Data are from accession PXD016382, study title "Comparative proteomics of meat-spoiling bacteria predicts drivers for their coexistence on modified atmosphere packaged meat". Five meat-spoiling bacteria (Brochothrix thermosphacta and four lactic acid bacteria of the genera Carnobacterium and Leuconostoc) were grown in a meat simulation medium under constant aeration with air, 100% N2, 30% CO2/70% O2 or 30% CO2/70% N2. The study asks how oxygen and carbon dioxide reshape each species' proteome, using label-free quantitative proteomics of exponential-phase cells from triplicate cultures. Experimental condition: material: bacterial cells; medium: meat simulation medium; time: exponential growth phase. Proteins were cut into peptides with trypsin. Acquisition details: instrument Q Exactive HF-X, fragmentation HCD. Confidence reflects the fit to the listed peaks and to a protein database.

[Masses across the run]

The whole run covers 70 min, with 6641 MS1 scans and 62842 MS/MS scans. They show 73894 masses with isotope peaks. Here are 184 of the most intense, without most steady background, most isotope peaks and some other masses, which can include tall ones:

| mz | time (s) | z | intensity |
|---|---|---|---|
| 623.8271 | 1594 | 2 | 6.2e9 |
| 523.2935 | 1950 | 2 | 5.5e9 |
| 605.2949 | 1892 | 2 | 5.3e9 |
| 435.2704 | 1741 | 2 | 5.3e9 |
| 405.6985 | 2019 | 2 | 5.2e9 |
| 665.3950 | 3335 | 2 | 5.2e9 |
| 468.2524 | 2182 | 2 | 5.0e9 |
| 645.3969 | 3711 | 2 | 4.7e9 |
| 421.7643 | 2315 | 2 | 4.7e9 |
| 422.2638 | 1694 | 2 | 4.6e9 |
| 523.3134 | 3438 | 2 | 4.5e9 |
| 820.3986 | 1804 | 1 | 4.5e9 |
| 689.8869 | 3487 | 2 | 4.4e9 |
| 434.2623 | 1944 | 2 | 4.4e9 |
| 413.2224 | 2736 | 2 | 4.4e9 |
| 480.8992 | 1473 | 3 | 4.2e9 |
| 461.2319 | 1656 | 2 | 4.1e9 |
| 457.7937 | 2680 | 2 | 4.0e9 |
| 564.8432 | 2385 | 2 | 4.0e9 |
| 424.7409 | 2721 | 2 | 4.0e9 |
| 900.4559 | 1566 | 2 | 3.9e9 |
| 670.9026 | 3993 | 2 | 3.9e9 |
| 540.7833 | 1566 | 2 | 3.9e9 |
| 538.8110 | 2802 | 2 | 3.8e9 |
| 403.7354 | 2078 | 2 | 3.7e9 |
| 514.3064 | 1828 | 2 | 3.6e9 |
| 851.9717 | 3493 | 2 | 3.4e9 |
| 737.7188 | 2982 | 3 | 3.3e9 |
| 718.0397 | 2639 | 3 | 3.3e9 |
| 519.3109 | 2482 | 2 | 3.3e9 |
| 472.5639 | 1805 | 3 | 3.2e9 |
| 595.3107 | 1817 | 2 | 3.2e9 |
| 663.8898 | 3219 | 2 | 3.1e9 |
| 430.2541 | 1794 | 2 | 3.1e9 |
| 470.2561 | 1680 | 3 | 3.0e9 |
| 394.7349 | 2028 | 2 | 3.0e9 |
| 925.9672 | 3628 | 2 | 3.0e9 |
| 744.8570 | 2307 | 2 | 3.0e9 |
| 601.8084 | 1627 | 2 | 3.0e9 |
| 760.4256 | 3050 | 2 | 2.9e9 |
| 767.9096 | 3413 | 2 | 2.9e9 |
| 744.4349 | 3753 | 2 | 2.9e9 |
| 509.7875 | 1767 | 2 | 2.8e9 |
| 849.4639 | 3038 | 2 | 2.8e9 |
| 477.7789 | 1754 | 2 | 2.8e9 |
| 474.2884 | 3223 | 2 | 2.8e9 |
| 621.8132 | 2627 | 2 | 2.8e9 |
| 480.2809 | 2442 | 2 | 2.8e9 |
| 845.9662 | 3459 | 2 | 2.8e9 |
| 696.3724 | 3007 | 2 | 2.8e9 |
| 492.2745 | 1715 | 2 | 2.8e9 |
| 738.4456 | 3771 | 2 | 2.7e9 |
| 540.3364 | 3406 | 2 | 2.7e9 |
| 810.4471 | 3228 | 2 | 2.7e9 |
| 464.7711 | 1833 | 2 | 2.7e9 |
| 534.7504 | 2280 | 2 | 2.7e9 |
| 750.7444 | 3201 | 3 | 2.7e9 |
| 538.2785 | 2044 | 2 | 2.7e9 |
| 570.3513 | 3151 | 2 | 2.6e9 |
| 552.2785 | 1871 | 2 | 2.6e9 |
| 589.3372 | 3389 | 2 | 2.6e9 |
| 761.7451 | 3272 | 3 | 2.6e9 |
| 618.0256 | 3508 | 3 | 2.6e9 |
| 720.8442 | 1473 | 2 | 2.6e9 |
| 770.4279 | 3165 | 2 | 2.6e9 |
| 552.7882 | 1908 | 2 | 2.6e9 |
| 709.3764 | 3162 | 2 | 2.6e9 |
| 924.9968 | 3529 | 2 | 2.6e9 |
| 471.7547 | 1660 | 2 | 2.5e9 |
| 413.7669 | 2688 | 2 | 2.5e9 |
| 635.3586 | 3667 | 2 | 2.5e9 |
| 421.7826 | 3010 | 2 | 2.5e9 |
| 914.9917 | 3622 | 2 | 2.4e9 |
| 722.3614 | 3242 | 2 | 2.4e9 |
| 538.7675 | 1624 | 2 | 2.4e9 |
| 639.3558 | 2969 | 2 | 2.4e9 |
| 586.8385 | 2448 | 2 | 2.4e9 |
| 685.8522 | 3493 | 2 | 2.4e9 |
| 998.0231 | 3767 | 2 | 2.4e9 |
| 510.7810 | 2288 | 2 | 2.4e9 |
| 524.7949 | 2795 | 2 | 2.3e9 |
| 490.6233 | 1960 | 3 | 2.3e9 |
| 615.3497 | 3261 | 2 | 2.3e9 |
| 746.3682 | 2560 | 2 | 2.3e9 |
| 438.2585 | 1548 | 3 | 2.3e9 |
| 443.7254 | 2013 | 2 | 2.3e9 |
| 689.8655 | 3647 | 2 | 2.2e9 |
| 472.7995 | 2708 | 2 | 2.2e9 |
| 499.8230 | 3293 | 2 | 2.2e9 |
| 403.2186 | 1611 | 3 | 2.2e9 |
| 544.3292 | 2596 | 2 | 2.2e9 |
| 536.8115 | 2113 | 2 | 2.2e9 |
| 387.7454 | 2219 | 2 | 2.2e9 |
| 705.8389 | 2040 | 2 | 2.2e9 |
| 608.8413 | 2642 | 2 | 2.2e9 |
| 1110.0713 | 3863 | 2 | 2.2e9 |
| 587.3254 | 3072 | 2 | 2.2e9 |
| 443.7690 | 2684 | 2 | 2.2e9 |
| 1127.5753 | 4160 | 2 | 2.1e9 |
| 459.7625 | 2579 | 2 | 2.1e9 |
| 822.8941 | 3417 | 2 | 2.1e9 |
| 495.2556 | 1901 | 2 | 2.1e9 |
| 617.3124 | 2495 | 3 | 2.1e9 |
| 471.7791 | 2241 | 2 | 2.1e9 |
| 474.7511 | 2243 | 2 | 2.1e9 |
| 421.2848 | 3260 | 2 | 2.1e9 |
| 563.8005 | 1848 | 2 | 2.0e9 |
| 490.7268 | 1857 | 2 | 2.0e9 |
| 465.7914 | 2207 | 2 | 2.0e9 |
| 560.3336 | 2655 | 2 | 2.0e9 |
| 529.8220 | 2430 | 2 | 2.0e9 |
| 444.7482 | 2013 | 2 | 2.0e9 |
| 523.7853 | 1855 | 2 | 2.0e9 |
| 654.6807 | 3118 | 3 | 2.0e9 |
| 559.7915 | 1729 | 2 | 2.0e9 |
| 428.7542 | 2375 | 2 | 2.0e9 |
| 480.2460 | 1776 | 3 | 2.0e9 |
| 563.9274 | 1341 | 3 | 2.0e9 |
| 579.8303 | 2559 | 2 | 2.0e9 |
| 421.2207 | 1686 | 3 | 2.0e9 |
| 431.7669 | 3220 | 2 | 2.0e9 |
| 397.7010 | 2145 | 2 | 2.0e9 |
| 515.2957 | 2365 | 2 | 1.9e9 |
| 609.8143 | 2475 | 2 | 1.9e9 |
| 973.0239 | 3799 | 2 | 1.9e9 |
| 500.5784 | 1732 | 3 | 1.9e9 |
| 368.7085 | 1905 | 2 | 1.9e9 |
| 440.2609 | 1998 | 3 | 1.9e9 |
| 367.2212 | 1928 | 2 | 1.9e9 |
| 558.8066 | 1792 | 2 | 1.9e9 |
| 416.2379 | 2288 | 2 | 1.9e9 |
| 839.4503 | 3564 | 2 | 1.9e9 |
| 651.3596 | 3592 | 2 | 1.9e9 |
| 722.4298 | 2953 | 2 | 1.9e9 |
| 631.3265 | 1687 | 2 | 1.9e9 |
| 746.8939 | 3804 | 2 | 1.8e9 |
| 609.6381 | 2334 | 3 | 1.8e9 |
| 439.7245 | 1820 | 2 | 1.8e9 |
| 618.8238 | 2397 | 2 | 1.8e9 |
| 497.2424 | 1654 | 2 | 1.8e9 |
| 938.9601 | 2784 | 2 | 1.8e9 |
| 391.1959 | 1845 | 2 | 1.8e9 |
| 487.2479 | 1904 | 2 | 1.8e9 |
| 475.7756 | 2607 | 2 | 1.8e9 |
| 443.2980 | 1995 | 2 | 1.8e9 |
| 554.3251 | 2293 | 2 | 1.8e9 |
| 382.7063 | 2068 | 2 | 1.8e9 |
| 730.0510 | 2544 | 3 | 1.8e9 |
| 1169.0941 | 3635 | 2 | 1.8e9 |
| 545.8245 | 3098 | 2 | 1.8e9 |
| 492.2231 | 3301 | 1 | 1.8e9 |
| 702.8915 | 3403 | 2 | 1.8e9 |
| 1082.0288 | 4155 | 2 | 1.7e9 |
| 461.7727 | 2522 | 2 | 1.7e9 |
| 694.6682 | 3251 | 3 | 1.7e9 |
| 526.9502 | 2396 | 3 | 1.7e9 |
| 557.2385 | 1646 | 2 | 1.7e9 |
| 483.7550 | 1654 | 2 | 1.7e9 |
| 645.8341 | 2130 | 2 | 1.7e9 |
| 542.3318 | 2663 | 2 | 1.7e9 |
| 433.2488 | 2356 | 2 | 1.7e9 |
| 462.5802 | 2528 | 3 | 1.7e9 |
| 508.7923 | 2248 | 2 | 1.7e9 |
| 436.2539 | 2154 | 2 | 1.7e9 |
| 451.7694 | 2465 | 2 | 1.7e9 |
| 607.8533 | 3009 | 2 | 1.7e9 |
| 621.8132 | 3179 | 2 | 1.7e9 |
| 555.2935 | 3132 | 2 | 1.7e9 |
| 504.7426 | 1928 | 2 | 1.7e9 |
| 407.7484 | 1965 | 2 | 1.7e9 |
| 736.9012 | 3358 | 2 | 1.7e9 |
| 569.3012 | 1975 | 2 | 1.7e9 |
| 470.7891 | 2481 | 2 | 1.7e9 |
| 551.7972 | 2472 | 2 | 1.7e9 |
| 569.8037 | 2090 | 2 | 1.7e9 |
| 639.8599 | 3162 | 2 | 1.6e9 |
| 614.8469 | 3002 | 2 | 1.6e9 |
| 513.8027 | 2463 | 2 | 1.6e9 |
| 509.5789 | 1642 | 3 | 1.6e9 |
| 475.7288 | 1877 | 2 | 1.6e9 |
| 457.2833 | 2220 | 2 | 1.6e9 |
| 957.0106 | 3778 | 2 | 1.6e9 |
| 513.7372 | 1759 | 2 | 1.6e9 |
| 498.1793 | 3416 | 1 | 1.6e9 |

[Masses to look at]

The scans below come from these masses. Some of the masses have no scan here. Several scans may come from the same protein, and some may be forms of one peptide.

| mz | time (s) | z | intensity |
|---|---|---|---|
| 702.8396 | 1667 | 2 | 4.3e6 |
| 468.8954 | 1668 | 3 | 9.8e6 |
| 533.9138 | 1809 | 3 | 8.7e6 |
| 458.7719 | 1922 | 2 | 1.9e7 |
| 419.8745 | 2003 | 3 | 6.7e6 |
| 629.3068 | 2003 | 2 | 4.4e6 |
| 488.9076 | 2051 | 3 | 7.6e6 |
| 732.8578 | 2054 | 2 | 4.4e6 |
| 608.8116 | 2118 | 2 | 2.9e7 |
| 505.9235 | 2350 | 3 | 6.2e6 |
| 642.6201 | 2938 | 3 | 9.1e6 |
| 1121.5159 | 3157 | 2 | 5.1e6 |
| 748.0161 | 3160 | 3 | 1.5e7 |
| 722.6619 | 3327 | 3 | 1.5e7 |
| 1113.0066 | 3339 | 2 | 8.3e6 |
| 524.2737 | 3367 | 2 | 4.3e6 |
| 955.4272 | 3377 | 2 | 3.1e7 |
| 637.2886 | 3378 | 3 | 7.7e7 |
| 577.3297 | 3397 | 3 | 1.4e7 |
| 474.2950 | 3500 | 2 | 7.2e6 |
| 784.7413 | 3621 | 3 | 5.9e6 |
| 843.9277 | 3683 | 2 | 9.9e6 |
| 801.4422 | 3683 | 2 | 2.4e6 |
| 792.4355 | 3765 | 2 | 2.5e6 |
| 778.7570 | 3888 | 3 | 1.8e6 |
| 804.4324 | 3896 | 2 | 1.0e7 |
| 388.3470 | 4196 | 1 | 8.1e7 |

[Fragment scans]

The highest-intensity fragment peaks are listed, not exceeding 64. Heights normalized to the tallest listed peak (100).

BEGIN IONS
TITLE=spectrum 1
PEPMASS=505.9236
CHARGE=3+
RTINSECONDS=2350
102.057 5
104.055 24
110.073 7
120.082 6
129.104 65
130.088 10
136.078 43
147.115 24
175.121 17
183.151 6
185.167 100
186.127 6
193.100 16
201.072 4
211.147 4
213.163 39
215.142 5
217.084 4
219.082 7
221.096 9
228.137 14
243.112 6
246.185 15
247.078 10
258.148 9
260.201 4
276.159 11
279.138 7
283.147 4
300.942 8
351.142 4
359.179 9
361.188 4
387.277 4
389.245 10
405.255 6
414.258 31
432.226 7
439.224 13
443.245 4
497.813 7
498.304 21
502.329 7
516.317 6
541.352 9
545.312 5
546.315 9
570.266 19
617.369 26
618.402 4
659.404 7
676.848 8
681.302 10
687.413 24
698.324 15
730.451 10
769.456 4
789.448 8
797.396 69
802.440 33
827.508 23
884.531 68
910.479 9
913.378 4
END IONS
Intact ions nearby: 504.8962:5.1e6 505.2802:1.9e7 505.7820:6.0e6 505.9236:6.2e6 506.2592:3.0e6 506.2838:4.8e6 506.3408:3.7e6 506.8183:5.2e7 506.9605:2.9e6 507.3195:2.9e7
Peak identities:
  147.115 y1 +K
  276.159 y2 +E
  389.245 y3 +L
  502.329 y4 +I
  676.848 y11²⁺
  913.378 b7
  129.104 y1-H2O
  130.088 y1-NH3
  258.148 y2-H2O
  283.147 a2
  102.057 Imm-E
  120.082 Imm-F
  136.078 Imm-Y
Proposed peptides:
1. YFRDESDTILEK (90%)
Source protein: Transglutaminase family protein (RAK27_00225, A0AAW9JTR6)
Apparently also in the isolation window: KGPLTEVLR (2+), giving y1 175.121, b2 186.127, y3 387.277, y4 516.317, y5 617.369, y6 730.451, y7 827.508, y8 884.531

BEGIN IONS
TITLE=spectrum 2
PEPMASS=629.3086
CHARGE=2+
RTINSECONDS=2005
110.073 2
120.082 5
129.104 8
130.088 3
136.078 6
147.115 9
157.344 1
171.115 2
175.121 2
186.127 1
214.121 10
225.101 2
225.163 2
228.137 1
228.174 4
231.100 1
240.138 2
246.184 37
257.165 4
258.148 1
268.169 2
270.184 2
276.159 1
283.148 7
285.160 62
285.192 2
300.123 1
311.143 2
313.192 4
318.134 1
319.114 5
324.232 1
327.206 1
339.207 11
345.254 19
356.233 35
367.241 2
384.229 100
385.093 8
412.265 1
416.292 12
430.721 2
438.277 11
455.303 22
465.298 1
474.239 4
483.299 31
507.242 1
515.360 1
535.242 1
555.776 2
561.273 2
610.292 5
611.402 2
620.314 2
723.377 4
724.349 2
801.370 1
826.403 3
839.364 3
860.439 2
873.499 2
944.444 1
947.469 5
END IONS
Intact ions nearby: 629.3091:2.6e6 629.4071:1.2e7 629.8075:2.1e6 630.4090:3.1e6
Peak identities:
  147.115 y1 +K
  276.159 y2 +E
  610.292 y5 +GNY
  723.377 y6 +I
  860.439 y7 +H
  430.721 y7²⁺
  947.469 y8 +S
  474.239 y8²⁺
  555.776 y9²⁺ +Y
  311.143 b2 +FY
  535.242 b4 +SH
  129.104 y1-H2O
  130.088 y1-NH3
  258.148 y2-H2O
  283.148 a2
  507.242 a4
  110.073 Imm-H
  120.082 Imm-F
  136.078 Imm-Y
Proposed peptides:
1. FYSHIGNYEK (90%)
Source protein: Helix-turn-helix transcriptional regulator (RAK27_11245, A0AAW9K0H0)

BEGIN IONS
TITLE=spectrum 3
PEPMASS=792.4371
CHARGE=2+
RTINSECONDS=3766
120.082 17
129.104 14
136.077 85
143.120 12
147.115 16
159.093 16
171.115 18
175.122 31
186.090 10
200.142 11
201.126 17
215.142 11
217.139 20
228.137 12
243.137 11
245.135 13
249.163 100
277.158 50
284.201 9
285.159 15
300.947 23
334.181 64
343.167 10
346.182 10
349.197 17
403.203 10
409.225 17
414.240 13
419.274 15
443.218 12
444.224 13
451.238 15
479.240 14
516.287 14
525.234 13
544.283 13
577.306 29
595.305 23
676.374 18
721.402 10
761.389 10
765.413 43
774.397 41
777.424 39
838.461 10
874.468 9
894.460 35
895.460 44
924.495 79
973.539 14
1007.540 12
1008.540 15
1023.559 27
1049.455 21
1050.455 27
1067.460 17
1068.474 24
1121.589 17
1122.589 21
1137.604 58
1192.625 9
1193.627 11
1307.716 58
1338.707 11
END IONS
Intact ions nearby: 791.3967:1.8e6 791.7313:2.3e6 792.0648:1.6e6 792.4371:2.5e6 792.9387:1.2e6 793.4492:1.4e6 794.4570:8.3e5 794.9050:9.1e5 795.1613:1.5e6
Peak identities:
  147.115 y1 +K
  414.240 y4 +D(-h2o)GI
  577.306 y5 +Y
  676.374 y6 +V
  777.424 y7 +T
  924.495 y8 +F
  1023.559 y9 +V
  1137.604 y10 +N
  1307.716 y12 +GL
  277.158 b2 +YL
  334.181 b3 +G
  129.104 y1-H2O
  544.283 b5-NH3
  249.163 a2
  143.120 int LG-CO
  171.115 int LG
  200.142 int LN-CO
  201.126 int TV
  228.137 int LN
  284.201 int LGL
  285.159 int GLN
  120.082 Imm-F
  136.077 Imm-Y
Proposed peptides:
1. YLGLNVFTVYD(-h2o)GIK (85%)
Source protein: LTA synthase family protein (RAK27_01145, A0AAW9K4K4)

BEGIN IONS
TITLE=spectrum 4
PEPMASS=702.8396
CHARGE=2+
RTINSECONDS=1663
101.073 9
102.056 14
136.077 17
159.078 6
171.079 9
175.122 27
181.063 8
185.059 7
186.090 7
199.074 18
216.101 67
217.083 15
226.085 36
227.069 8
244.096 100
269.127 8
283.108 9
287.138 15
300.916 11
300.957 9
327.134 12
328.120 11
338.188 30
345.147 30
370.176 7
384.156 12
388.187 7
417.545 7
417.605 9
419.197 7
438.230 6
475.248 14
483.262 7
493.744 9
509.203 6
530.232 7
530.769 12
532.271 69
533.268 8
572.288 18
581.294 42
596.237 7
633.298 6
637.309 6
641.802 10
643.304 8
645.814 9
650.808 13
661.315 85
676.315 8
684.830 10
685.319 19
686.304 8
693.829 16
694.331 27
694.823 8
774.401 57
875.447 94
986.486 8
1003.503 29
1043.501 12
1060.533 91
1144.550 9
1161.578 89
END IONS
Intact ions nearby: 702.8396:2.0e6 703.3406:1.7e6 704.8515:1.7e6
Peak identities:
  175.122 y1 +R
  338.188 y2 +Y
  475.248 y3 +H
  532.271 y4 +G
  661.315 y5 +E
  774.401 y6 +I
  875.447 y7 +T
  438.230 y7²⁺
  1003.503 y8 +Q
  1060.533 y9 +G
  530.769 y9²⁺
  1161.578 y10 +T
  581.294 y10²⁺
  645.814 y11²⁺ +E
  244.096 b2 +NE
  345.147 b3 +T
  530.232 b5 +GQ
  643.304 y5-H2O
  986.486 y8-NH3
  493.744 y8-NH3²⁺
  1043.501 y9-NH3
  1144.550 y10-NH3
  572.288 y10-H2O²⁺
  637.309 y11-NH3²⁺
  226.085 b2-H2O
  227.069 b2-NH3
  327.134 b3-H2O
  328.120 b3-NH3
  384.156 b4-H2O
  216.101 a2
  693.829 precursor-H2O²⁺
  694.331 precursor-NH3²⁺
  159.078 int TG
  186.090 int GQ
  269.127 int TGQ-H2O
  287.138 int TGQ
  388.187 int TGQT
  101.073 Imm-Q
  102.056 Imm-E
  136.077 Imm-Y
Proposed peptides:
1. NETGQTIEGHYR (99%)
Source protein: Transglutaminase family protein (RAK27_00225, A0AAW9JTR6)

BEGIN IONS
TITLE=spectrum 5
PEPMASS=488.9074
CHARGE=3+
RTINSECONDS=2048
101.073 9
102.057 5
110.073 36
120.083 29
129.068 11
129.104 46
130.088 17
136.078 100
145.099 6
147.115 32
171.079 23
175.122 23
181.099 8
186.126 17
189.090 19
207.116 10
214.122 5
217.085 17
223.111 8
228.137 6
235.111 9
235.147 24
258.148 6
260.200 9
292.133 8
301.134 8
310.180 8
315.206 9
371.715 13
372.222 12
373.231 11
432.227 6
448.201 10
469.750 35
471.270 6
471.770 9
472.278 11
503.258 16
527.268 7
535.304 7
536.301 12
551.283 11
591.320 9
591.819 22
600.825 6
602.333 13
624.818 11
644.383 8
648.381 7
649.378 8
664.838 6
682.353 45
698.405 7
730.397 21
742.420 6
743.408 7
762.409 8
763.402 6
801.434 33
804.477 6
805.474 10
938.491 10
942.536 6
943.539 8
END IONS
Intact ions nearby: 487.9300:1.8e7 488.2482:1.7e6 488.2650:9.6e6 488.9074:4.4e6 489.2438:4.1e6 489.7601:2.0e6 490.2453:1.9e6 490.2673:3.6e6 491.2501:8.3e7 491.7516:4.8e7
Peak identities:
  175.122 y1 +R
  432.227 y3 +QE
  602.333 y5 +VA
  730.397 y6 +Q
  801.434 y7 +A
  938.491 y8 +H
  469.750 y8²⁺
  551.283 y9²⁺ +Y
  624.818 y10²⁺ +F
  217.085 b2 +TD
  189.090 a2
  228.137 int QV
  301.134 int YH
  448.201 int FYH
  101.073 Imm-Q
  102.057 Imm-E
  110.073 Imm-H
  120.083 Imm-F
  136.078 Imm-Y
Proposed peptides:
1. TDFYHAQVAQER (99%)
Source protein: Transglutaminase family protein (RAK27_00225, A0AAW9JTR6)

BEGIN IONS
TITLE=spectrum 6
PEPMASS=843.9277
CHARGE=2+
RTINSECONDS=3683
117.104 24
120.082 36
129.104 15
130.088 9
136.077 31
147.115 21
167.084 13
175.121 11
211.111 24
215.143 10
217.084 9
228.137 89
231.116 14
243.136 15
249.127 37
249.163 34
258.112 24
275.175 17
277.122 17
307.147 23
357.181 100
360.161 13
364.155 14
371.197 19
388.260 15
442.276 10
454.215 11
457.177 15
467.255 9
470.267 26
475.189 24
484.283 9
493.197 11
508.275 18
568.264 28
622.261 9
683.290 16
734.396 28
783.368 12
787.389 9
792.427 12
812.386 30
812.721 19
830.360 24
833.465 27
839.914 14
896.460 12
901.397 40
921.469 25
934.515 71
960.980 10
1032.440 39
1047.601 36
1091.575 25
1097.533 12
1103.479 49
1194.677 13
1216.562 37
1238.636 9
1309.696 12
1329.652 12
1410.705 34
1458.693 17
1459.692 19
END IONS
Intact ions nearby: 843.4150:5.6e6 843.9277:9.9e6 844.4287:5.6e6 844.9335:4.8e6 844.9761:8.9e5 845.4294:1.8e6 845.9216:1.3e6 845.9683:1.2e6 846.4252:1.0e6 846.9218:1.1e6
Peak identities:
  147.115 y1 +K
  275.175 y3 +GA
  388.260 y4 +L
  734.396 y7 +NTM
  833.465 y8 +V
  934.515 y9 +T
  1047.601 y10 +L
  1194.677 y11 +F
  1309.696 y12 +D
  277.122 b2 +EF
  493.197 b4 +TD
  129.104 y1-H2O
  130.088 y1-NH3
  360.161 b3-H2O
  475.189 b4-H2O
  622.261 b5-H2O
  249.127 a2
  364.155 int FTD
  120.082 Imm-F
Proposed peptides:
1. EFTDFLTVNTMLGAK (90%)
Source protein: LTA synthase family protein (RAK27_01145, A0AAW9K4K4)

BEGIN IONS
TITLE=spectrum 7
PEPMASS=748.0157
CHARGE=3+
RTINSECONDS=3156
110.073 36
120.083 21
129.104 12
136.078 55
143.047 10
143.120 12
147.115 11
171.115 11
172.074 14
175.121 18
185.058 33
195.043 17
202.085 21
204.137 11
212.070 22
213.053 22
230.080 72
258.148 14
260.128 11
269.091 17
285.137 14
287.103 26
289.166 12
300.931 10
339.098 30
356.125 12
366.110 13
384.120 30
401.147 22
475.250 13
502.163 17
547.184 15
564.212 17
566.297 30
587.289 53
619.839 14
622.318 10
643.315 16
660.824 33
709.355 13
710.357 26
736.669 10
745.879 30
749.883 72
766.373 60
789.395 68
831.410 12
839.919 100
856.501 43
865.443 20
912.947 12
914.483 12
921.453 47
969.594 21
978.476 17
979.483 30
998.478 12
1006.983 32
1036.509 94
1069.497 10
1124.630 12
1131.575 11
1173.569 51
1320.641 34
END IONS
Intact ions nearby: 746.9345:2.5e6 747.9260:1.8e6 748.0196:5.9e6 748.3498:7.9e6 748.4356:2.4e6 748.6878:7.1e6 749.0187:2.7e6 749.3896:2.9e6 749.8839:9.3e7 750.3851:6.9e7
Peak identities:
  175.121 y1 +R
  289.166 y2 +N
  475.250 y3 +W
  622.318 y4 +F
  709.355 y5 +S
  766.373 y6 +G
  865.443 y7 +V
  979.483 y8 +N
  1036.509 y9 +G
  1173.569 y10 +H
  587.289 y10²⁺
  1320.641 y11 +F
  660.824 y11²⁺
  710.357 y12²⁺ +V
  745.879 y13²⁺ +A
  789.395 y14²⁺ +S
  839.919 y15²⁺ +T
  921.453 y16²⁺ +Y
  978.476 y17²⁺ +N
  1006.983 y18²⁺ +G
  230.080 b2 +DN
  287.103 b3 +G
  401.147 b4 +N
  564.212 b5 +Y
  831.410 y15-NH3²⁺
  912.947 y16-NH3²⁺
  998.478 y18-NH3²⁺
  212.070 b2-H2O
  213.053 b2-NH3
  269.091 b3-H2O
  384.120 b4-NH3
  547.184 b5-NH3
  202.085 a2
  143.120 int AV-CO
  171.115 int AV
  172.074 int NG
  258.148 int SAV
  260.128 int TSA
  285.137 int FH
  110.073 Imm-H
  120.083 Imm-F
  136.078 Imm-Y
Proposed peptides:
1. DNGNYTSAVFHGNVGSFWNR (99%)
Source protein: LTA synthase family protein (RAK27_01145, A0AAW9K4K4)

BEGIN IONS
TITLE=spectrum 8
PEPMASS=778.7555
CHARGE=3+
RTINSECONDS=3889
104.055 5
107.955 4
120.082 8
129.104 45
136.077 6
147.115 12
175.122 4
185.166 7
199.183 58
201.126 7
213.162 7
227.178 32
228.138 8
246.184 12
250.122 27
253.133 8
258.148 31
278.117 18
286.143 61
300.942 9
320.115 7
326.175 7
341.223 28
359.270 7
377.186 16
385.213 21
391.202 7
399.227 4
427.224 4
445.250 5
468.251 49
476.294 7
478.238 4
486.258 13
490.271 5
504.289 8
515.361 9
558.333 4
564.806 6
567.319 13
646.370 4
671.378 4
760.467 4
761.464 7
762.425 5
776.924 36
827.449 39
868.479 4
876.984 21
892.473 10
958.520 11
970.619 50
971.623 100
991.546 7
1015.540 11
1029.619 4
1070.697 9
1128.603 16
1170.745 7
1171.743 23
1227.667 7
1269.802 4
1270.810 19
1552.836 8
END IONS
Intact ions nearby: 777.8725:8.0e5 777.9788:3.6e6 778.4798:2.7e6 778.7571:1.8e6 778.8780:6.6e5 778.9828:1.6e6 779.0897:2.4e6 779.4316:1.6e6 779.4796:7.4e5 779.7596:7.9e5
Peak identities: no ion series assigned
Proposed peptides: no confident match

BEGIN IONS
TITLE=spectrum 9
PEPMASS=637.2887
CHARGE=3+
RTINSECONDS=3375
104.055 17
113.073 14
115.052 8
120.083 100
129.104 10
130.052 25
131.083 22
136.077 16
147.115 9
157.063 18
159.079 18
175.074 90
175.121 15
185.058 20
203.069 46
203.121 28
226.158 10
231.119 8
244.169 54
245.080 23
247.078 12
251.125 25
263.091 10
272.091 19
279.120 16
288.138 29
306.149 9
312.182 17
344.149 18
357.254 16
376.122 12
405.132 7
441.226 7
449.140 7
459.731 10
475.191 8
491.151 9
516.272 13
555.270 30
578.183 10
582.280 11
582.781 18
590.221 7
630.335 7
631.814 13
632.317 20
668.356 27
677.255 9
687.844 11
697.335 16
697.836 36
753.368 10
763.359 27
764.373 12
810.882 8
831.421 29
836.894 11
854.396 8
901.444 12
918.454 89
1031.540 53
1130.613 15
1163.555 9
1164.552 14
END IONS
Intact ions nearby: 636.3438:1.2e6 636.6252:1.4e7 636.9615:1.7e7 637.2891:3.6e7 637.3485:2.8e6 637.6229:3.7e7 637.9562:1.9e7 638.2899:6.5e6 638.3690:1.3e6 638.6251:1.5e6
Peak identities:
  175.121 y1 +R
  312.182 y2 +H
  441.226 y3 +E
  555.270 y4 +N
  668.356 y5 +L
  831.421 y6 +Y
  918.454 y7 +S
  459.731 y7²⁺
  1031.540 y8 +I
  516.272 y8²⁺
  1130.613 y9 +V
  630.335 y10²⁺ +E
  687.844 y11²⁺ +D
  753.368 y12²⁺ +M
  810.882 y13²⁺ +D
  854.396 y14²⁺ +S
  203.069 b2 +DS
  405.132 b4 +SD
  185.058 b2-H2O
  272.091 b3-H2O
  175.074 a2
  245.080 int DE
  247.078 int DM
  344.149 int DEV
  376.122 int MDE
  449.140 int SDMD
  475.191 int MDEV
  491.151 int DMDE
  104.055 Imm-M
  136.077 Imm-Y
Proposed peptides:
1. DSSDMDEVISYLNEHR (99%)
Source protein: LTA synthase family protein (RAK27_01145, A0AAW9K4K4)

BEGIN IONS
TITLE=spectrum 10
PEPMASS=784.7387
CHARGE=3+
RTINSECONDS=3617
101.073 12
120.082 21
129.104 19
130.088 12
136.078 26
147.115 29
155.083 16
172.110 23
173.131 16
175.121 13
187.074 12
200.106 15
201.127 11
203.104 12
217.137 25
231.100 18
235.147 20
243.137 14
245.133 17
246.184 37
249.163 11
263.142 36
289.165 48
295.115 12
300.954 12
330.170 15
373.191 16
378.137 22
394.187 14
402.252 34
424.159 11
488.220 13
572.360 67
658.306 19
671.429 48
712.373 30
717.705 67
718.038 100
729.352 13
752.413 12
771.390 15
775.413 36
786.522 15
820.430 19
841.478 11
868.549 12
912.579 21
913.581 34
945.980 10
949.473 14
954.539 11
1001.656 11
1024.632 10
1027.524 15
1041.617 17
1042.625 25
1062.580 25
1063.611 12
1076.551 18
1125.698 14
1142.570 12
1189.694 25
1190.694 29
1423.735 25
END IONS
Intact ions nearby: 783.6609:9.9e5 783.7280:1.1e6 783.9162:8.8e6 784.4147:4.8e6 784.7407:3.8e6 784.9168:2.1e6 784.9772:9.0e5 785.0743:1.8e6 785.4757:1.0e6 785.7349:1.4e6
Peak identities:
  147.115 y1 +K
  246.184 y2 +V
  658.306 y5 +HC(cam)D
  771.390 y6 +I
  1142.570 y9 +EEI
  1423.735 y12 +PAI
  712.373 y12²⁺
  1076.551 y18²⁺
  718.038 y18³⁺
  200.106 b2 +QA
  129.104 y1-H2O
  130.088 y1-NH3
  945.980 y16-NH3²⁺
  101.073 a1
  172.110 a2
  120.082 Imm-F
Proposed peptides:
1. QAPFQDQLPAIEEIIHC(cam)DVK via the M+1 peak (90%)
Source protein: Transglutaminase family protein (RAK27_00225, A0AAW9JTR6)

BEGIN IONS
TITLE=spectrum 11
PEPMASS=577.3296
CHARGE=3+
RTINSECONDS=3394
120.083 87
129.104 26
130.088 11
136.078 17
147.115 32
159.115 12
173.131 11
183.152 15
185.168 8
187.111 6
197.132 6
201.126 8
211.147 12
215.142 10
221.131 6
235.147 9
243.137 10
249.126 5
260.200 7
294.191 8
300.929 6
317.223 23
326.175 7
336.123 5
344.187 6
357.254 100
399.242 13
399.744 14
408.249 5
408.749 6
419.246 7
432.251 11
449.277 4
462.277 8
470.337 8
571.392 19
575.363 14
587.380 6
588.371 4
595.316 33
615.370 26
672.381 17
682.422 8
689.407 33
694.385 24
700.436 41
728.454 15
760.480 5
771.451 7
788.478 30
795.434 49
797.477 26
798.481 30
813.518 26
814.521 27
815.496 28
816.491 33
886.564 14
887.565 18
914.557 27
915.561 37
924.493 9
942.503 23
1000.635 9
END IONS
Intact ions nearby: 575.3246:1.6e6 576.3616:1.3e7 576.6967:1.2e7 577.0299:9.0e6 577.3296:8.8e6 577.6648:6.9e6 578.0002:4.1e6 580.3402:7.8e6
Peak identities:
  147.115 y1 +K
  260.200 y2 +I
  317.223 y3 +G
  159.115 y3²⁺
  432.251 y4 +D
  595.316 y5 +Y
  694.385 y6 +V
  795.434 y7 +T
  942.503 y8 +F
  462.277 b4
  575.363 b5 +L
  689.407 b6 +N
  788.478 b7 +V
  129.104 y1-H2O
  130.088 y1-NH3
  924.493 y8-H2O
  672.381 b6-NH3
  771.451 b7-NH3
  760.480 a7
  336.123 int YDG
  120.083 Imm-F
  136.078 Imm-Y
Proposed peptides:
1. KYLGLNVFTVYDGIK (99%)
Source protein: LTA synthase family protein (RAK27_01145, A0AAW9K4K4)

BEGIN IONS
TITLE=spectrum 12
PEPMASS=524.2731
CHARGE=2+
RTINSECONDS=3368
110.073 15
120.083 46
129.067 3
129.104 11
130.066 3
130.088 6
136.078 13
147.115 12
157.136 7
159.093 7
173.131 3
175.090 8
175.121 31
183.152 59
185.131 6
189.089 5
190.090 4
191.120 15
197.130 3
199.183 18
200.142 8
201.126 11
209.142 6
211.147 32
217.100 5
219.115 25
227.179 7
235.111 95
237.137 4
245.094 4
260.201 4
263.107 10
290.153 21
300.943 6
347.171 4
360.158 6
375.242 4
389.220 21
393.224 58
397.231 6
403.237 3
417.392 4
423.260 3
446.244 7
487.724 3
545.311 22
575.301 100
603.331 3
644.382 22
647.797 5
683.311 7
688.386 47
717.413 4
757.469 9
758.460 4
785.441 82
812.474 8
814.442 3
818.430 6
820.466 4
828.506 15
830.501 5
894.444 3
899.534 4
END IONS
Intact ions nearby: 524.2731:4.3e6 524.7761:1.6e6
Peak identities:
  175.121 y1 +R
  290.153 y2 +D
  389.220 y3 +V
  575.301 y4 +W
  688.386 y5 +L
  785.441 y6 +P
  393.224 y6²⁺
  263.107 b2 +DF
  360.158 b3 +P
  245.094 b2-H2O
  235.111 a2
  183.152 int PL-CO
  211.147 int PL
  397.231 int PLW
  120.083 Imm-F
  159.093 Imm-W
Proposed peptides:
1. DFPLWVDR (98%)
Source protein: Transglutaminase family protein (RAK27_00225, A0AAW9JTR6)

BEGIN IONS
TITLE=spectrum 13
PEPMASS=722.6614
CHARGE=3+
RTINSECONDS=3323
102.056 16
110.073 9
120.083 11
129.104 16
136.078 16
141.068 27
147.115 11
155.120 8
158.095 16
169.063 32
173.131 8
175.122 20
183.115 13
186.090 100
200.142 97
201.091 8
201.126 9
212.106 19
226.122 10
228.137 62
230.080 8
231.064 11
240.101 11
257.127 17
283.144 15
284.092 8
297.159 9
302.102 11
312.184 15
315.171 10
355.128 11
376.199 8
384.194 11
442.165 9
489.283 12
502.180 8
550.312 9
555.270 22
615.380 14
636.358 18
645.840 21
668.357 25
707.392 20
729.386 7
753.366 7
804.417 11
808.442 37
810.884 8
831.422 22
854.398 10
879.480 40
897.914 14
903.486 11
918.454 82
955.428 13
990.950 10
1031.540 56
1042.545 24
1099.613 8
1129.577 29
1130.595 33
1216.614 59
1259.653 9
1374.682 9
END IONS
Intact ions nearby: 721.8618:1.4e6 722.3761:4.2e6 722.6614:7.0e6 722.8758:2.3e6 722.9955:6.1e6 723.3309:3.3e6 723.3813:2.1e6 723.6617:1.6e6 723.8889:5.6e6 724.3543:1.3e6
Against scan 9, this peptide measures about 256.12 Da heavier. The peaks in common include that scan's y4, y5, y6, y7, y8, y12²⁺, y13²⁺ and y14²⁺.
Peak identities:
  175.122 y1 +R
  312.184 y2 +H
  555.270 y4 +NE
  668.357 y5 +L
  831.422 y6 +Y
  918.454 y7 +S
  1031.540 y8 +I
  1259.653 y10 +EV
  1374.682 y11 +D
  753.366 y12²⁺ +M
  810.884 y13²⁺ +D
  854.398 y14²⁺ +S
  897.914 y15²⁺ +S
  955.428 y16²⁺ +D
  990.950 y17²⁺ +A
  186.090 b2 +AN
  257.127 b3 +A
  169.063 b2-NH3
  240.101 b3-NH3
  355.128 b4-NH3
  442.165 b5-NH3
  158.095 a2
  173.131 int IS-CO
  183.115 int IS-H2O
  201.126 int IS
  102.056 Imm-E
  110.073 Imm-H
  136.078 Imm-Y
Proposed peptides:
1. ANADSSDMDEVISYLNEHR (99%)
Source protein: LTA synthase family protein (RAK27_01145, A0AAW9K4K4)
Apparently also in the isolation window: NLSSYATAFLNSR (2+), giving b2 228.137, b3 315.171, y3 376.199, y4 489.283, y5 636.358, y6 707.392, y7 808.442, y8 879.480, y9 1042.545, y10 1129.577, y11 1216.614

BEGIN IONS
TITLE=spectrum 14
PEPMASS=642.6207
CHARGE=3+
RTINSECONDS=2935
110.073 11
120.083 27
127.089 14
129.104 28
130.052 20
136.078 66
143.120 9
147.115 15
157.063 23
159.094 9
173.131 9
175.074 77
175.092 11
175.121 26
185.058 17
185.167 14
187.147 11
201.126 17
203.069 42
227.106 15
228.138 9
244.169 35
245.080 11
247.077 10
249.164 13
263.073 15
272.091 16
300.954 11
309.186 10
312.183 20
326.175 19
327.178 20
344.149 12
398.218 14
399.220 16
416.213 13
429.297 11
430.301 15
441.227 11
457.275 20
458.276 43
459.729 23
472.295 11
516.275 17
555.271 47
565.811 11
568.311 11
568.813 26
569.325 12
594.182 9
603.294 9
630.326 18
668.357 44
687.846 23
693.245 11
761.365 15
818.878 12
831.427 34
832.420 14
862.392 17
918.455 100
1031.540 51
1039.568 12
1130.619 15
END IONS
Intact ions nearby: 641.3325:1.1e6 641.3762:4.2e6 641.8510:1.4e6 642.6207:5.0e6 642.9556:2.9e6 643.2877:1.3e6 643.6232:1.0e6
Against scan 9, this peptide measures about 16.00 Da heavier. Shared peaks include scan 9's y6, y7, y7²⁺, y8, y8²⁺, y9, y10²⁺ and y11²⁺. Moved by the same mass, divided by the ion's charge: that scan's y12²⁺ to 761.365, y13²⁺ to 818.878, y14²⁺ to 862.392.
Peak identities:
  175.121 y1 +R
  312.183 y2 +H
  441.227 y3 +E
  555.271 y4 +N
  668.357 y5 +L
  831.427 y6 +Y
  416.213 y6²⁺
  918.455 y7 +S
  459.729 y7²⁺
  1031.540 y8 +I
  516.275 y8²⁺
  1130.619 y9 +V
  565.811 y9²⁺
  630.326 y10²⁺ +E
  687.846 y11²⁺ +D
  761.365 y12²⁺ +M(ox)
  818.878 y13²⁺ +D
  862.392 y14²⁺ +S
  203.069 b2 +DS
  185.058 b2-H2O
  272.091 b3-H2O
  175.074 a2
  173.131 int IS-CO
  201.126 int IS
  228.138 int LN
  245.080 int DE
  263.073 int DM(ox)
  344.149 int DEV
  110.073 Imm-H
  136.078 Imm-Y
Proposed peptides:
1. DSSDM(ox)DEVISYLNEHR (99%)
Source protein: LTA synthase family protein (RAK27_01145, A0AAW9K4K4)

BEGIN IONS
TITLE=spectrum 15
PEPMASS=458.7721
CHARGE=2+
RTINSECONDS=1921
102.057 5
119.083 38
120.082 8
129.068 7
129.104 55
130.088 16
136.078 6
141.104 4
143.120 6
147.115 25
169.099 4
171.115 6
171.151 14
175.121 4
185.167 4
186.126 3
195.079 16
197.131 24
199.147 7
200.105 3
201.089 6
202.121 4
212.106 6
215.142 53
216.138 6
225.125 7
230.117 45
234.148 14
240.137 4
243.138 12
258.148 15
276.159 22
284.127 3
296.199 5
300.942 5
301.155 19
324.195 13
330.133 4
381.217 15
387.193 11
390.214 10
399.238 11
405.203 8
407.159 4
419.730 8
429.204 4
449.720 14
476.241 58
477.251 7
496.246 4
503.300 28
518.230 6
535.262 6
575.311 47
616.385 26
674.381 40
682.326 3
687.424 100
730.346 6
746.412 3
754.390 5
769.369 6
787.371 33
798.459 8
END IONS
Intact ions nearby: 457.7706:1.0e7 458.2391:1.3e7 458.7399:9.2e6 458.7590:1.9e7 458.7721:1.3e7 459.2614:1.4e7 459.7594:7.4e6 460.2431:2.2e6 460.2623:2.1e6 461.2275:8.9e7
Peak identities:
  175.121 y1 +R
  390.214 y3 +NT
  503.300 y4 +L
  616.385 y5 +I
  687.424 y6 +A
  230.117 b2 +TQ
  301.155 b3 +A
  798.459 y7-NH3
  399.238 y7-H2O²⁺
  212.106 b2-H2O
  284.127 b3-NH3
  202.121 a2
Proposed peptides:
1. TQAILNTR (99%)
Source protein: LTA synthase family protein (RAK27_01145, A0AAW9K4K4)
Apparently also in the isolation window: KGSFDFSK (2+), giving y1 147.115, b2 186.126, y2 234.148, y3 381.217, y4 496.246, b5 535.262, b6 682.326, y6 730.346, y7 787.371

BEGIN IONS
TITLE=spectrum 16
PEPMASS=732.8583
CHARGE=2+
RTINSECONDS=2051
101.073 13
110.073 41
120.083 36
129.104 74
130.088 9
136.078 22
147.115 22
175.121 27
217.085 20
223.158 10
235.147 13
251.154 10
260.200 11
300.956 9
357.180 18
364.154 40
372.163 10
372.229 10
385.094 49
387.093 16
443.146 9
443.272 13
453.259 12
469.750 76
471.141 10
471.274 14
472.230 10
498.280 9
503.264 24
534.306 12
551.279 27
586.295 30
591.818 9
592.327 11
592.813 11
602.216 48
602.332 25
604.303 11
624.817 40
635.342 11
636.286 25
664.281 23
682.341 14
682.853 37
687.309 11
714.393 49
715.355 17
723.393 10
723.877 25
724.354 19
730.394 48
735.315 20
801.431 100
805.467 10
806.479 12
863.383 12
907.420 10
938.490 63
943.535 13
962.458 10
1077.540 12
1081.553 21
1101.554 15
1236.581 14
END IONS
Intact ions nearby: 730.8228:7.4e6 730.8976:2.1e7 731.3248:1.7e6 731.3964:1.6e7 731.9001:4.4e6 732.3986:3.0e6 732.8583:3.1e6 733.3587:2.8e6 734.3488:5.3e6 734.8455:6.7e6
The same neutral mass as scan 5, in a different charge state and at about the same time. Shared peaks include scan 5's y1, y5, y6, y7, y8, y8²⁺, y9²⁺ and y10²⁺.
Peak identities:
  175.121 y1 +R
  503.264 y4 +AQE
  602.332 y5 +V
  730.394 y6 +Q
  801.431 y7 +A
  938.490 y8 +H
  469.750 y8²⁺
  1101.554 y9 +Y
  551.279 y9²⁺
  624.817 y10²⁺ +F
  217.085 b2 +TD
  364.154 b3 +F
  664.281 b5 +YH
  735.315 b6 +A
  863.383 b7 +Q
  962.458 b8 +V
  636.286 a5
  101.073 Imm-Q
  110.073 Imm-H
  120.083 Imm-F
  136.078 Imm-Y
Proposed peptides:
1. TDFYHAQVAQER (99%)
Source protein: Transglutaminase family protein (RAK27_00225, A0AAW9JTR6)

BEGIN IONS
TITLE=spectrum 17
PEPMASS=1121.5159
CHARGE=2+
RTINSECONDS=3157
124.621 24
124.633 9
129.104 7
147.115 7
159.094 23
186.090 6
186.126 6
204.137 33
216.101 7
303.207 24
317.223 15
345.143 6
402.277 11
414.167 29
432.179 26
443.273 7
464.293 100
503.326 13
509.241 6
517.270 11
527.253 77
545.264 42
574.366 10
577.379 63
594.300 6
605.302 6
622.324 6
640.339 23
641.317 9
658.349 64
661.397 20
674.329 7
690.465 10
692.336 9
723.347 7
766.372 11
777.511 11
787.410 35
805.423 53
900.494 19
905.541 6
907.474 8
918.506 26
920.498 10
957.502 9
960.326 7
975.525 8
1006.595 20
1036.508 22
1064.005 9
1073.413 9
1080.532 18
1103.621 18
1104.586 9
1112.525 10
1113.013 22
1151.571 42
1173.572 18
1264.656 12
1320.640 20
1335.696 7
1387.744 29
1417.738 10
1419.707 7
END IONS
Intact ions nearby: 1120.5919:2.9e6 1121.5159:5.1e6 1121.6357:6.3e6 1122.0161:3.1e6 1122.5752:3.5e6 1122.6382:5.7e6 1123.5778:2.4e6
Peak identities:
  147.115 y1 +K
  204.137 y2 +G
  303.207 y3 +V
  402.277 y4 +V
  503.326 y5 +T
  574.366 y6 +A
  661.397 y7 +S
  920.498 y9 +C(cam)V
  1080.532 y10 +C(cam)
  1151.571 y11 +A
  1264.656 y12 +I
  1335.696 y13 +A
  186.090 b2 +AN
  129.104 y1-H2O
  186.126 y2-H2O
  960.326 b9-NH3
  1073.413 b10-NH3
  159.094 Imm-W
Proposed peptides:
1. ANWGSDDC(cam)AIAC(cam)C(cam)VSATVVGK via the M+1 peak (90%)
Source protein: Formate acetyltransferase (pflB, A0AAW9KBM5)

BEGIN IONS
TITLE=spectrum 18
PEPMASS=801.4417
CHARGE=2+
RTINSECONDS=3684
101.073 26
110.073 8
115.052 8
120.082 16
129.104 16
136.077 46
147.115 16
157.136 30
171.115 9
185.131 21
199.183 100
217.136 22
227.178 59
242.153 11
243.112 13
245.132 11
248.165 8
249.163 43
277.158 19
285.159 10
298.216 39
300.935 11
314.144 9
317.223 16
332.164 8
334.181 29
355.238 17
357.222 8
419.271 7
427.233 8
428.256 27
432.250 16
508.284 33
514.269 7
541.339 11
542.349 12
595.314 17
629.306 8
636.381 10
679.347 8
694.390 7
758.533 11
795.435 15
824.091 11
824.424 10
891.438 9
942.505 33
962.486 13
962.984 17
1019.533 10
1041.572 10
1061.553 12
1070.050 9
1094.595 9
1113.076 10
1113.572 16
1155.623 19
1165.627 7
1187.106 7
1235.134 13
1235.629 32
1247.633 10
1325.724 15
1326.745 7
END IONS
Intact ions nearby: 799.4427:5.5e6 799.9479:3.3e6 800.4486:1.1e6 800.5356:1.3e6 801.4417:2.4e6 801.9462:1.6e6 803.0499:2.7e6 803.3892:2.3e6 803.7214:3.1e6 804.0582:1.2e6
Against scan 3, this peptide measures about 18.01 Da heavier. The peaks in common include that scan's b2, b3 and y1. Shifted by that mass: scan 3's y4 to 432.250, y5 to 595.314, y6 to 694.390, y7 to 795.435, y8 to 942.505.
Peak identities:
  147.115 y1 +K
  317.223 y3 +GI
  432.250 y4 +D
  595.314 y5 +Y
  694.390 y6 +V
  795.435 y7 +T
  942.505 y8 +F
  1041.572 y9 +V
  1155.623 y10 +N
  1325.724 y12 +GL
  277.158 b2 +YL
  334.181 b3 +G
  129.104 y1-H2O
  249.163 a2
  285.159 int GLN
  120.082 Imm-F
  136.077 Imm-Y
Proposed peptides:
1. YLGLNVFTVYDGIK (99%)
Source protein: LTA synthase family protein (RAK27_01145, A0AAW9K4K4)

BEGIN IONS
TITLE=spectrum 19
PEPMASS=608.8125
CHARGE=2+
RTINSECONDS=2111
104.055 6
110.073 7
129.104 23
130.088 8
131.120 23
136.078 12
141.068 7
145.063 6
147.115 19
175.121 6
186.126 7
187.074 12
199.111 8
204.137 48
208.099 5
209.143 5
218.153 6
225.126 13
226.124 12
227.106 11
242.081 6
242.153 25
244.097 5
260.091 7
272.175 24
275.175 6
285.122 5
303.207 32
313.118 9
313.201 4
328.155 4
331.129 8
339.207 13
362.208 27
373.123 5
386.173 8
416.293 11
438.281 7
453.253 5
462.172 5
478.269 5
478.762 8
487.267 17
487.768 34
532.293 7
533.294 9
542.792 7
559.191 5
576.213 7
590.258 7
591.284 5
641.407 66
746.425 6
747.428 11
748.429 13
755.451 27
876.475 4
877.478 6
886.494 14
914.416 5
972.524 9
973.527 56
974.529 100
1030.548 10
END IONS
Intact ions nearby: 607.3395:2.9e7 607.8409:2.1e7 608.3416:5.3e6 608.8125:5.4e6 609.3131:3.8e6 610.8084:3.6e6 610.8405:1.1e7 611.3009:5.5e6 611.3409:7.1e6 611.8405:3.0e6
Peak identities: no ion series assigned
Proposed peptides: unknown

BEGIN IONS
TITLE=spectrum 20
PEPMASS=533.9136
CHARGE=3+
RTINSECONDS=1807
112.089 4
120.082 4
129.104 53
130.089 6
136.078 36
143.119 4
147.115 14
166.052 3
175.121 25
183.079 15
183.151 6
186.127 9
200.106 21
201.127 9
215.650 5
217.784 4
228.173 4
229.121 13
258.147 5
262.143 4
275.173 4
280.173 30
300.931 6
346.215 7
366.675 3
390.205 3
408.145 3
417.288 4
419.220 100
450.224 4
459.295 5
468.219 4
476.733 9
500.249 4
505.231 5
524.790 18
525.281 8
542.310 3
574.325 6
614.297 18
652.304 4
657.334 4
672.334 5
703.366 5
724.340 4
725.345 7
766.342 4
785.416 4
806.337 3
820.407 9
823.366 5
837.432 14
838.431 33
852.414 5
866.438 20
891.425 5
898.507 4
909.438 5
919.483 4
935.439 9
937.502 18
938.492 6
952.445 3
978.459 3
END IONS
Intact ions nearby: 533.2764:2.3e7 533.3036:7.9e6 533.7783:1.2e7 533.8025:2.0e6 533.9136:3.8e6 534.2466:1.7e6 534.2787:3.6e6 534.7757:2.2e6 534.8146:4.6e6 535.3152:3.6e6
Peak identities:
  147.115 y1 +K
  390.205 y3 +NE
  505.231 y4 +D
  652.304 y5 +F
  766.342 y6 +N
  823.366 y7 +G
  500.249 b4
  614.297 b5 +N
  129.104 y1-H2O
  130.089 y1-NH3
  258.147 y2-H2O
  806.337 y7-NH3
  112.089 Imm-R-NH3
  120.082 Imm-F
  136.078 Imm-Y
Proposed peptides:
1. VRDENYGNFDNEK (99%)
Source protein: Transglutaminase family protein (RAK27_00225, A0AAW9JTR6)

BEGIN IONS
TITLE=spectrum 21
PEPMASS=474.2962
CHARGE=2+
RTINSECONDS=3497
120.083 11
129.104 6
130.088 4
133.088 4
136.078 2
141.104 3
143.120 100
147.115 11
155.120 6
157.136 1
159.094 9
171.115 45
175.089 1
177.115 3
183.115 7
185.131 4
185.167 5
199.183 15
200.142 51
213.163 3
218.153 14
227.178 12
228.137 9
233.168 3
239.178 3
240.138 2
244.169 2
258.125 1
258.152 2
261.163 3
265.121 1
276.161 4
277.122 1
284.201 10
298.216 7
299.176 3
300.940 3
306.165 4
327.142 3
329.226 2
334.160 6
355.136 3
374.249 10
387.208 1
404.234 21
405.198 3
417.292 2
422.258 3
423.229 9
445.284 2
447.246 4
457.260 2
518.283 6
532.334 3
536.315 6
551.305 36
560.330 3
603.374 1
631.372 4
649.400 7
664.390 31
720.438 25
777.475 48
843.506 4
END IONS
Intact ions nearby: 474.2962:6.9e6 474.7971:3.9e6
Peak identities:
  147.115 y1 +K
  218.153 y2 +A
  404.234 y3 +W
  551.305 y4 +F
  664.390 y5 +L
  777.475 y6 +L
  171.115 b2 +AV
  284.201 b3 +L
  129.104 y1-H2O
  130.088 y1-NH3
  200.142 y2-H2O
  387.208 y3-NH3
  143.120 a2
  185.167 int VL-CO
  199.183 int LL-CO
  213.163 int VL
  227.178 int LL
  233.168 int LF-CO
  258.125 int WA
  261.163 int LF
  306.165 int FW-CO
  334.160 int FW
  374.249 int LLF
  405.198 int FWA
  447.246 int LFW
  518.283 int LFWA
  560.330 int LLFW
  120.083 Imm-F
  159.094 Imm-W
Proposed peptides:
1. AVLLFWAK (99%)
Source protein: LTA synthase family protein (RAK27_01145, A0AAW9K4K4)

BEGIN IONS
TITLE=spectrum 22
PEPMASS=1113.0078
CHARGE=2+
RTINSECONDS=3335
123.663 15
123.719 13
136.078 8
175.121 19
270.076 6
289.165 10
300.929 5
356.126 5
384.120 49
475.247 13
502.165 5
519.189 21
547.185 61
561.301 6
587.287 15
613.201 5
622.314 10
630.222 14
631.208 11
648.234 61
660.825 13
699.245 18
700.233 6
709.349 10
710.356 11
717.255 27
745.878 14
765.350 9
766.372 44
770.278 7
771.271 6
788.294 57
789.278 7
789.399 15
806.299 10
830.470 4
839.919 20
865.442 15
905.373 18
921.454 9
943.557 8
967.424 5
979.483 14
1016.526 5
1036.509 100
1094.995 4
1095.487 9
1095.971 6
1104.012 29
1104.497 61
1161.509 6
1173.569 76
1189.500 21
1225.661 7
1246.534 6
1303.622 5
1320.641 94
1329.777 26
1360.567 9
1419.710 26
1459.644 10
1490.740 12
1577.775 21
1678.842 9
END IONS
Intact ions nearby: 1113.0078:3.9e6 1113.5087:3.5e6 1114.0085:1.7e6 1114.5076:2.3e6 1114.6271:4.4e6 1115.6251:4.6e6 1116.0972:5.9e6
Compared with scan 7, this peptide measures about 17.02 Da lighter. Recurring here: that scan's y10²⁺, y11, y11²⁺, y12²⁺, y13²⁺, y14²⁺, y15²⁺ and y16²⁺. Moved by the same mass: that scan's b3 to 270.076, b4 to 384.120, b5 to 547.185.
Peak identities:
  175.121 y1 +R
  289.165 y2 +N
  475.247 y3 +W
  622.314 y4 +F
  709.349 y5 +S
  766.372 y6 +G
  865.442 y7 +V
  979.483 y8 +N
  1036.509 y9 +G
  1173.569 y10 +H
  587.287 y10²⁺
  1320.641 y11 +F
  660.825 y11²⁺
  1419.710 y12 +V
  710.356 y12²⁺
  1490.740 y13 +A
  745.878 y13²⁺
  1577.775 y14 +S
  789.399 y14²⁺
  1678.842 y15 +T
  839.919 y15²⁺
  921.454 y16²⁺ +Y
  270.076 b3 +DN(-nh3)G
  384.120 b4 +N
  547.185 b5 +Y
  648.234 b6 +T
  806.299 b8 +SA
  905.373 b9 +V
  1189.500 b11 +FH
  1246.534 b12 +G
  1360.567 b13 +N
  1459.644 b14 +V
  1303.622 y11-NH3
  630.222 b6-H2O
  631.208 b6-NH3
  717.255 b7-H2O
  788.294 b8-H2O
  789.278 b8-NH3
  356.126 a4
  519.189 a5
  1161.509 a11
  1104.012 precursor-H2O²⁺
  1104.497 precursor-NH3²⁺
  136.078 Imm-Y
Proposed peptides:
1. DN(-nh3)GNYTSAVFHGNVGSFWNR (55%)
2. DNGN(-nh3)YTSAVFHGNVGSFWNR (15%)
Positional isomers that this scan does not fully resolve.
Source protein: LTA synthase family protein (RAK27_01145, A0AAW9K4K4), if the peptide is right

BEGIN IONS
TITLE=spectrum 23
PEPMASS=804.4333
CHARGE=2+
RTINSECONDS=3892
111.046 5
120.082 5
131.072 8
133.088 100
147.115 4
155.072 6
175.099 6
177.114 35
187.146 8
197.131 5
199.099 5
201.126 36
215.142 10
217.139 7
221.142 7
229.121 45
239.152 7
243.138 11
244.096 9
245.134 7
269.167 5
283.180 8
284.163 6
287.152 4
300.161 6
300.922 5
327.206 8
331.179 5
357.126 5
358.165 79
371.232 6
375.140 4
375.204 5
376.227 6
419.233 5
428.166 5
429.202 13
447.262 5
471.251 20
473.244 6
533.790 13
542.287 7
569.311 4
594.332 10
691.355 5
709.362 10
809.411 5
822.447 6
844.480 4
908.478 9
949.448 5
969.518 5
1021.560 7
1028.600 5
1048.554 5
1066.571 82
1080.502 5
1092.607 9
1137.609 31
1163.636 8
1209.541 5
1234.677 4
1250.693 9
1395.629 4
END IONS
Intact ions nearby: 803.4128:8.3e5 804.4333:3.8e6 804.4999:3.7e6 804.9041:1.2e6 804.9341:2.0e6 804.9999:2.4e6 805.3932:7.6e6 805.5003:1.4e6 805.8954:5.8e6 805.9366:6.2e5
Peak identities:
  147.115 y1 +K
  376.227 y3 +TQ
  447.262 y4 +A
  594.332 y5 +F
  709.362 y6 +D
  822.447 y7 +I
  969.518 y8 +F
  1066.571 y9 +P
  533.790 y9²⁺
  1137.609 y10 +A
  569.311 y10²⁺
  1250.693 y11 +I
  229.121 b2 +DL
  358.165 b3 +E
  471.251 b4 +I
  542.287 b5 +A
  691.355 y6-H2O
  1048.554 y9-H2O
  201.126 a2
  215.142 int LE-CO
  243.138 int LE
  245.134 int PF
  473.244 int PFID
  120.082 Imm-F
Proposed peptides:
1. DLEIAPFIDFATQK (99%)
Source protein: Transglutaminase family protein (RAK27_00225, A0AAW9JTR6)
Apparently also in the isolation window: ENMAAALVM(ox)LTSWR (2+), giving b2 244.096, b3 375.140, y6 809.411, y7 908.478, y8 1021.560, y9 1092.607, y10 1163.636, y11 1234.677

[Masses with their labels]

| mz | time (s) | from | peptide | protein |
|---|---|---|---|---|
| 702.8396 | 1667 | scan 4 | NETGQTIEGHYR | Transglutaminase family protein (A0AAW9JTR6) |
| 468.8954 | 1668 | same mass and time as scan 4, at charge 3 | NETGQTIEGHYR | Transglutaminase family protein (A0AAW9JTR6) |
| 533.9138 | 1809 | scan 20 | VRDENYGNFDNEK | Transglutaminase family protein (A0AAW9JTR6) |
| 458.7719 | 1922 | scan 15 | TQAILNTR | LTA synthase family protein (A0AAW9K4K4) |
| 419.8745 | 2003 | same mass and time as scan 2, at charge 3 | FYSHIGNYEK | Helix-turn-helix transcriptional regulator (A0AAW9K0H0) |
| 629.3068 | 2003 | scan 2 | FYSHIGNYEK | Helix-turn-helix transcriptional regulator (A0AAW9K0H0) |
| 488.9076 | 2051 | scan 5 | TDFYHAQVAQER | Transglutaminase family protein (A0AAW9JTR6) |
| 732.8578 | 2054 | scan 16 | TDFYHAQVAQER | Transglutaminase family protein (A0AAW9JTR6) |
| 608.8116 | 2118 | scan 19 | no label | - |
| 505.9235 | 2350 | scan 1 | YFRDESDTILEK | Transglutaminase family protein (A0AAW9JTR6) |
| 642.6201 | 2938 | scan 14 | DSSDM(ox)DEVISYLNEHR | LTA synthase family protein (A0AAW9K4K4) |
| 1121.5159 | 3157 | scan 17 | ANWGSDDC(cam)AIAC(cam)C(cam)VSATVVGK via the M+1 peak | pflB |
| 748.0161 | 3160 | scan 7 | DNGNYTSAVFHGNVGSFWNR | LTA synthase family protein (A0AAW9K4K4) |
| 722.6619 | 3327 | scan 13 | ANADSSDMDEVISYLNEHR | LTA synthase family protein (A0AAW9K4K4) |
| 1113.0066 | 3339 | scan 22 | DN(-nh3)GNYTSAVFHGNVGSFWNR (uncertain) | LTA synthase family protein (A0AAW9K4K4), if the peptide is right |
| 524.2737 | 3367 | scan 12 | DFPLWVDR | Transglutaminase family protein (A0AAW9JTR6) |
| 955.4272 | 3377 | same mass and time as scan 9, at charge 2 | DSSDMDEVISYLNEHR | LTA synthase family protein (A0AAW9K4K4) |
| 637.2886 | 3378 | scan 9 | DSSDMDEVISYLNEHR | LTA synthase family protein (A0AAW9K4K4) |
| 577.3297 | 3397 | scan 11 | KYLGLNVFTVYDGIK | LTA synthase family protein (A0AAW9K4K4) |
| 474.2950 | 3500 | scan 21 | AVLLFWAK | LTA synthase family protein (A0AAW9K4K4) |
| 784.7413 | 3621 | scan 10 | QAPFQDQLPAIEEIIHC(cam)DVK via the M+1 peak | Transglutaminase family protein (A0AAW9JTR6) |
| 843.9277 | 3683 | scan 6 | EFTDFLTVNTMLGAK | LTA synthase family protein (A0AAW9K4K4) |
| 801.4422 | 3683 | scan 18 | YLGLNVFTVYDGIK | LTA synthase family protein (A0AAW9K4K4) |
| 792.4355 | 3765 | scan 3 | YLGLNVFTVYD(-h2o)GIK | LTA synthase family protein (A0AAW9K4K4) |
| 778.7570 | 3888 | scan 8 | no label | - |
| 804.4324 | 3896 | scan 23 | DLEIAPFIDFATQK | Transglutaminase family protein (A0AAW9JTR6) |
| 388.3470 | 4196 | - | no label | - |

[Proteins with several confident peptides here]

- Scans 1, 4, 5, 10, 12, 16, 20 and 23: 7 peptides of Transglutaminase family protein (RAK27_00225, A0AAW9JTR6). These scans cover residues 31-42, 119-131, 188-211, 236-249, 421-440 and 557-564 of its 666 residues.
- Scans 3, 6, 7, 9, 11, 13, 14, 15, 18 and 21: 8 peptides of LTA synthase family protein (RAK27_01145, A0AAW9K4K4). These scans cover residues 7-14, 21-28, 98-112, 198-212, 221-239 and 348-367 of its 724 residues. Scan 22 may belong here too.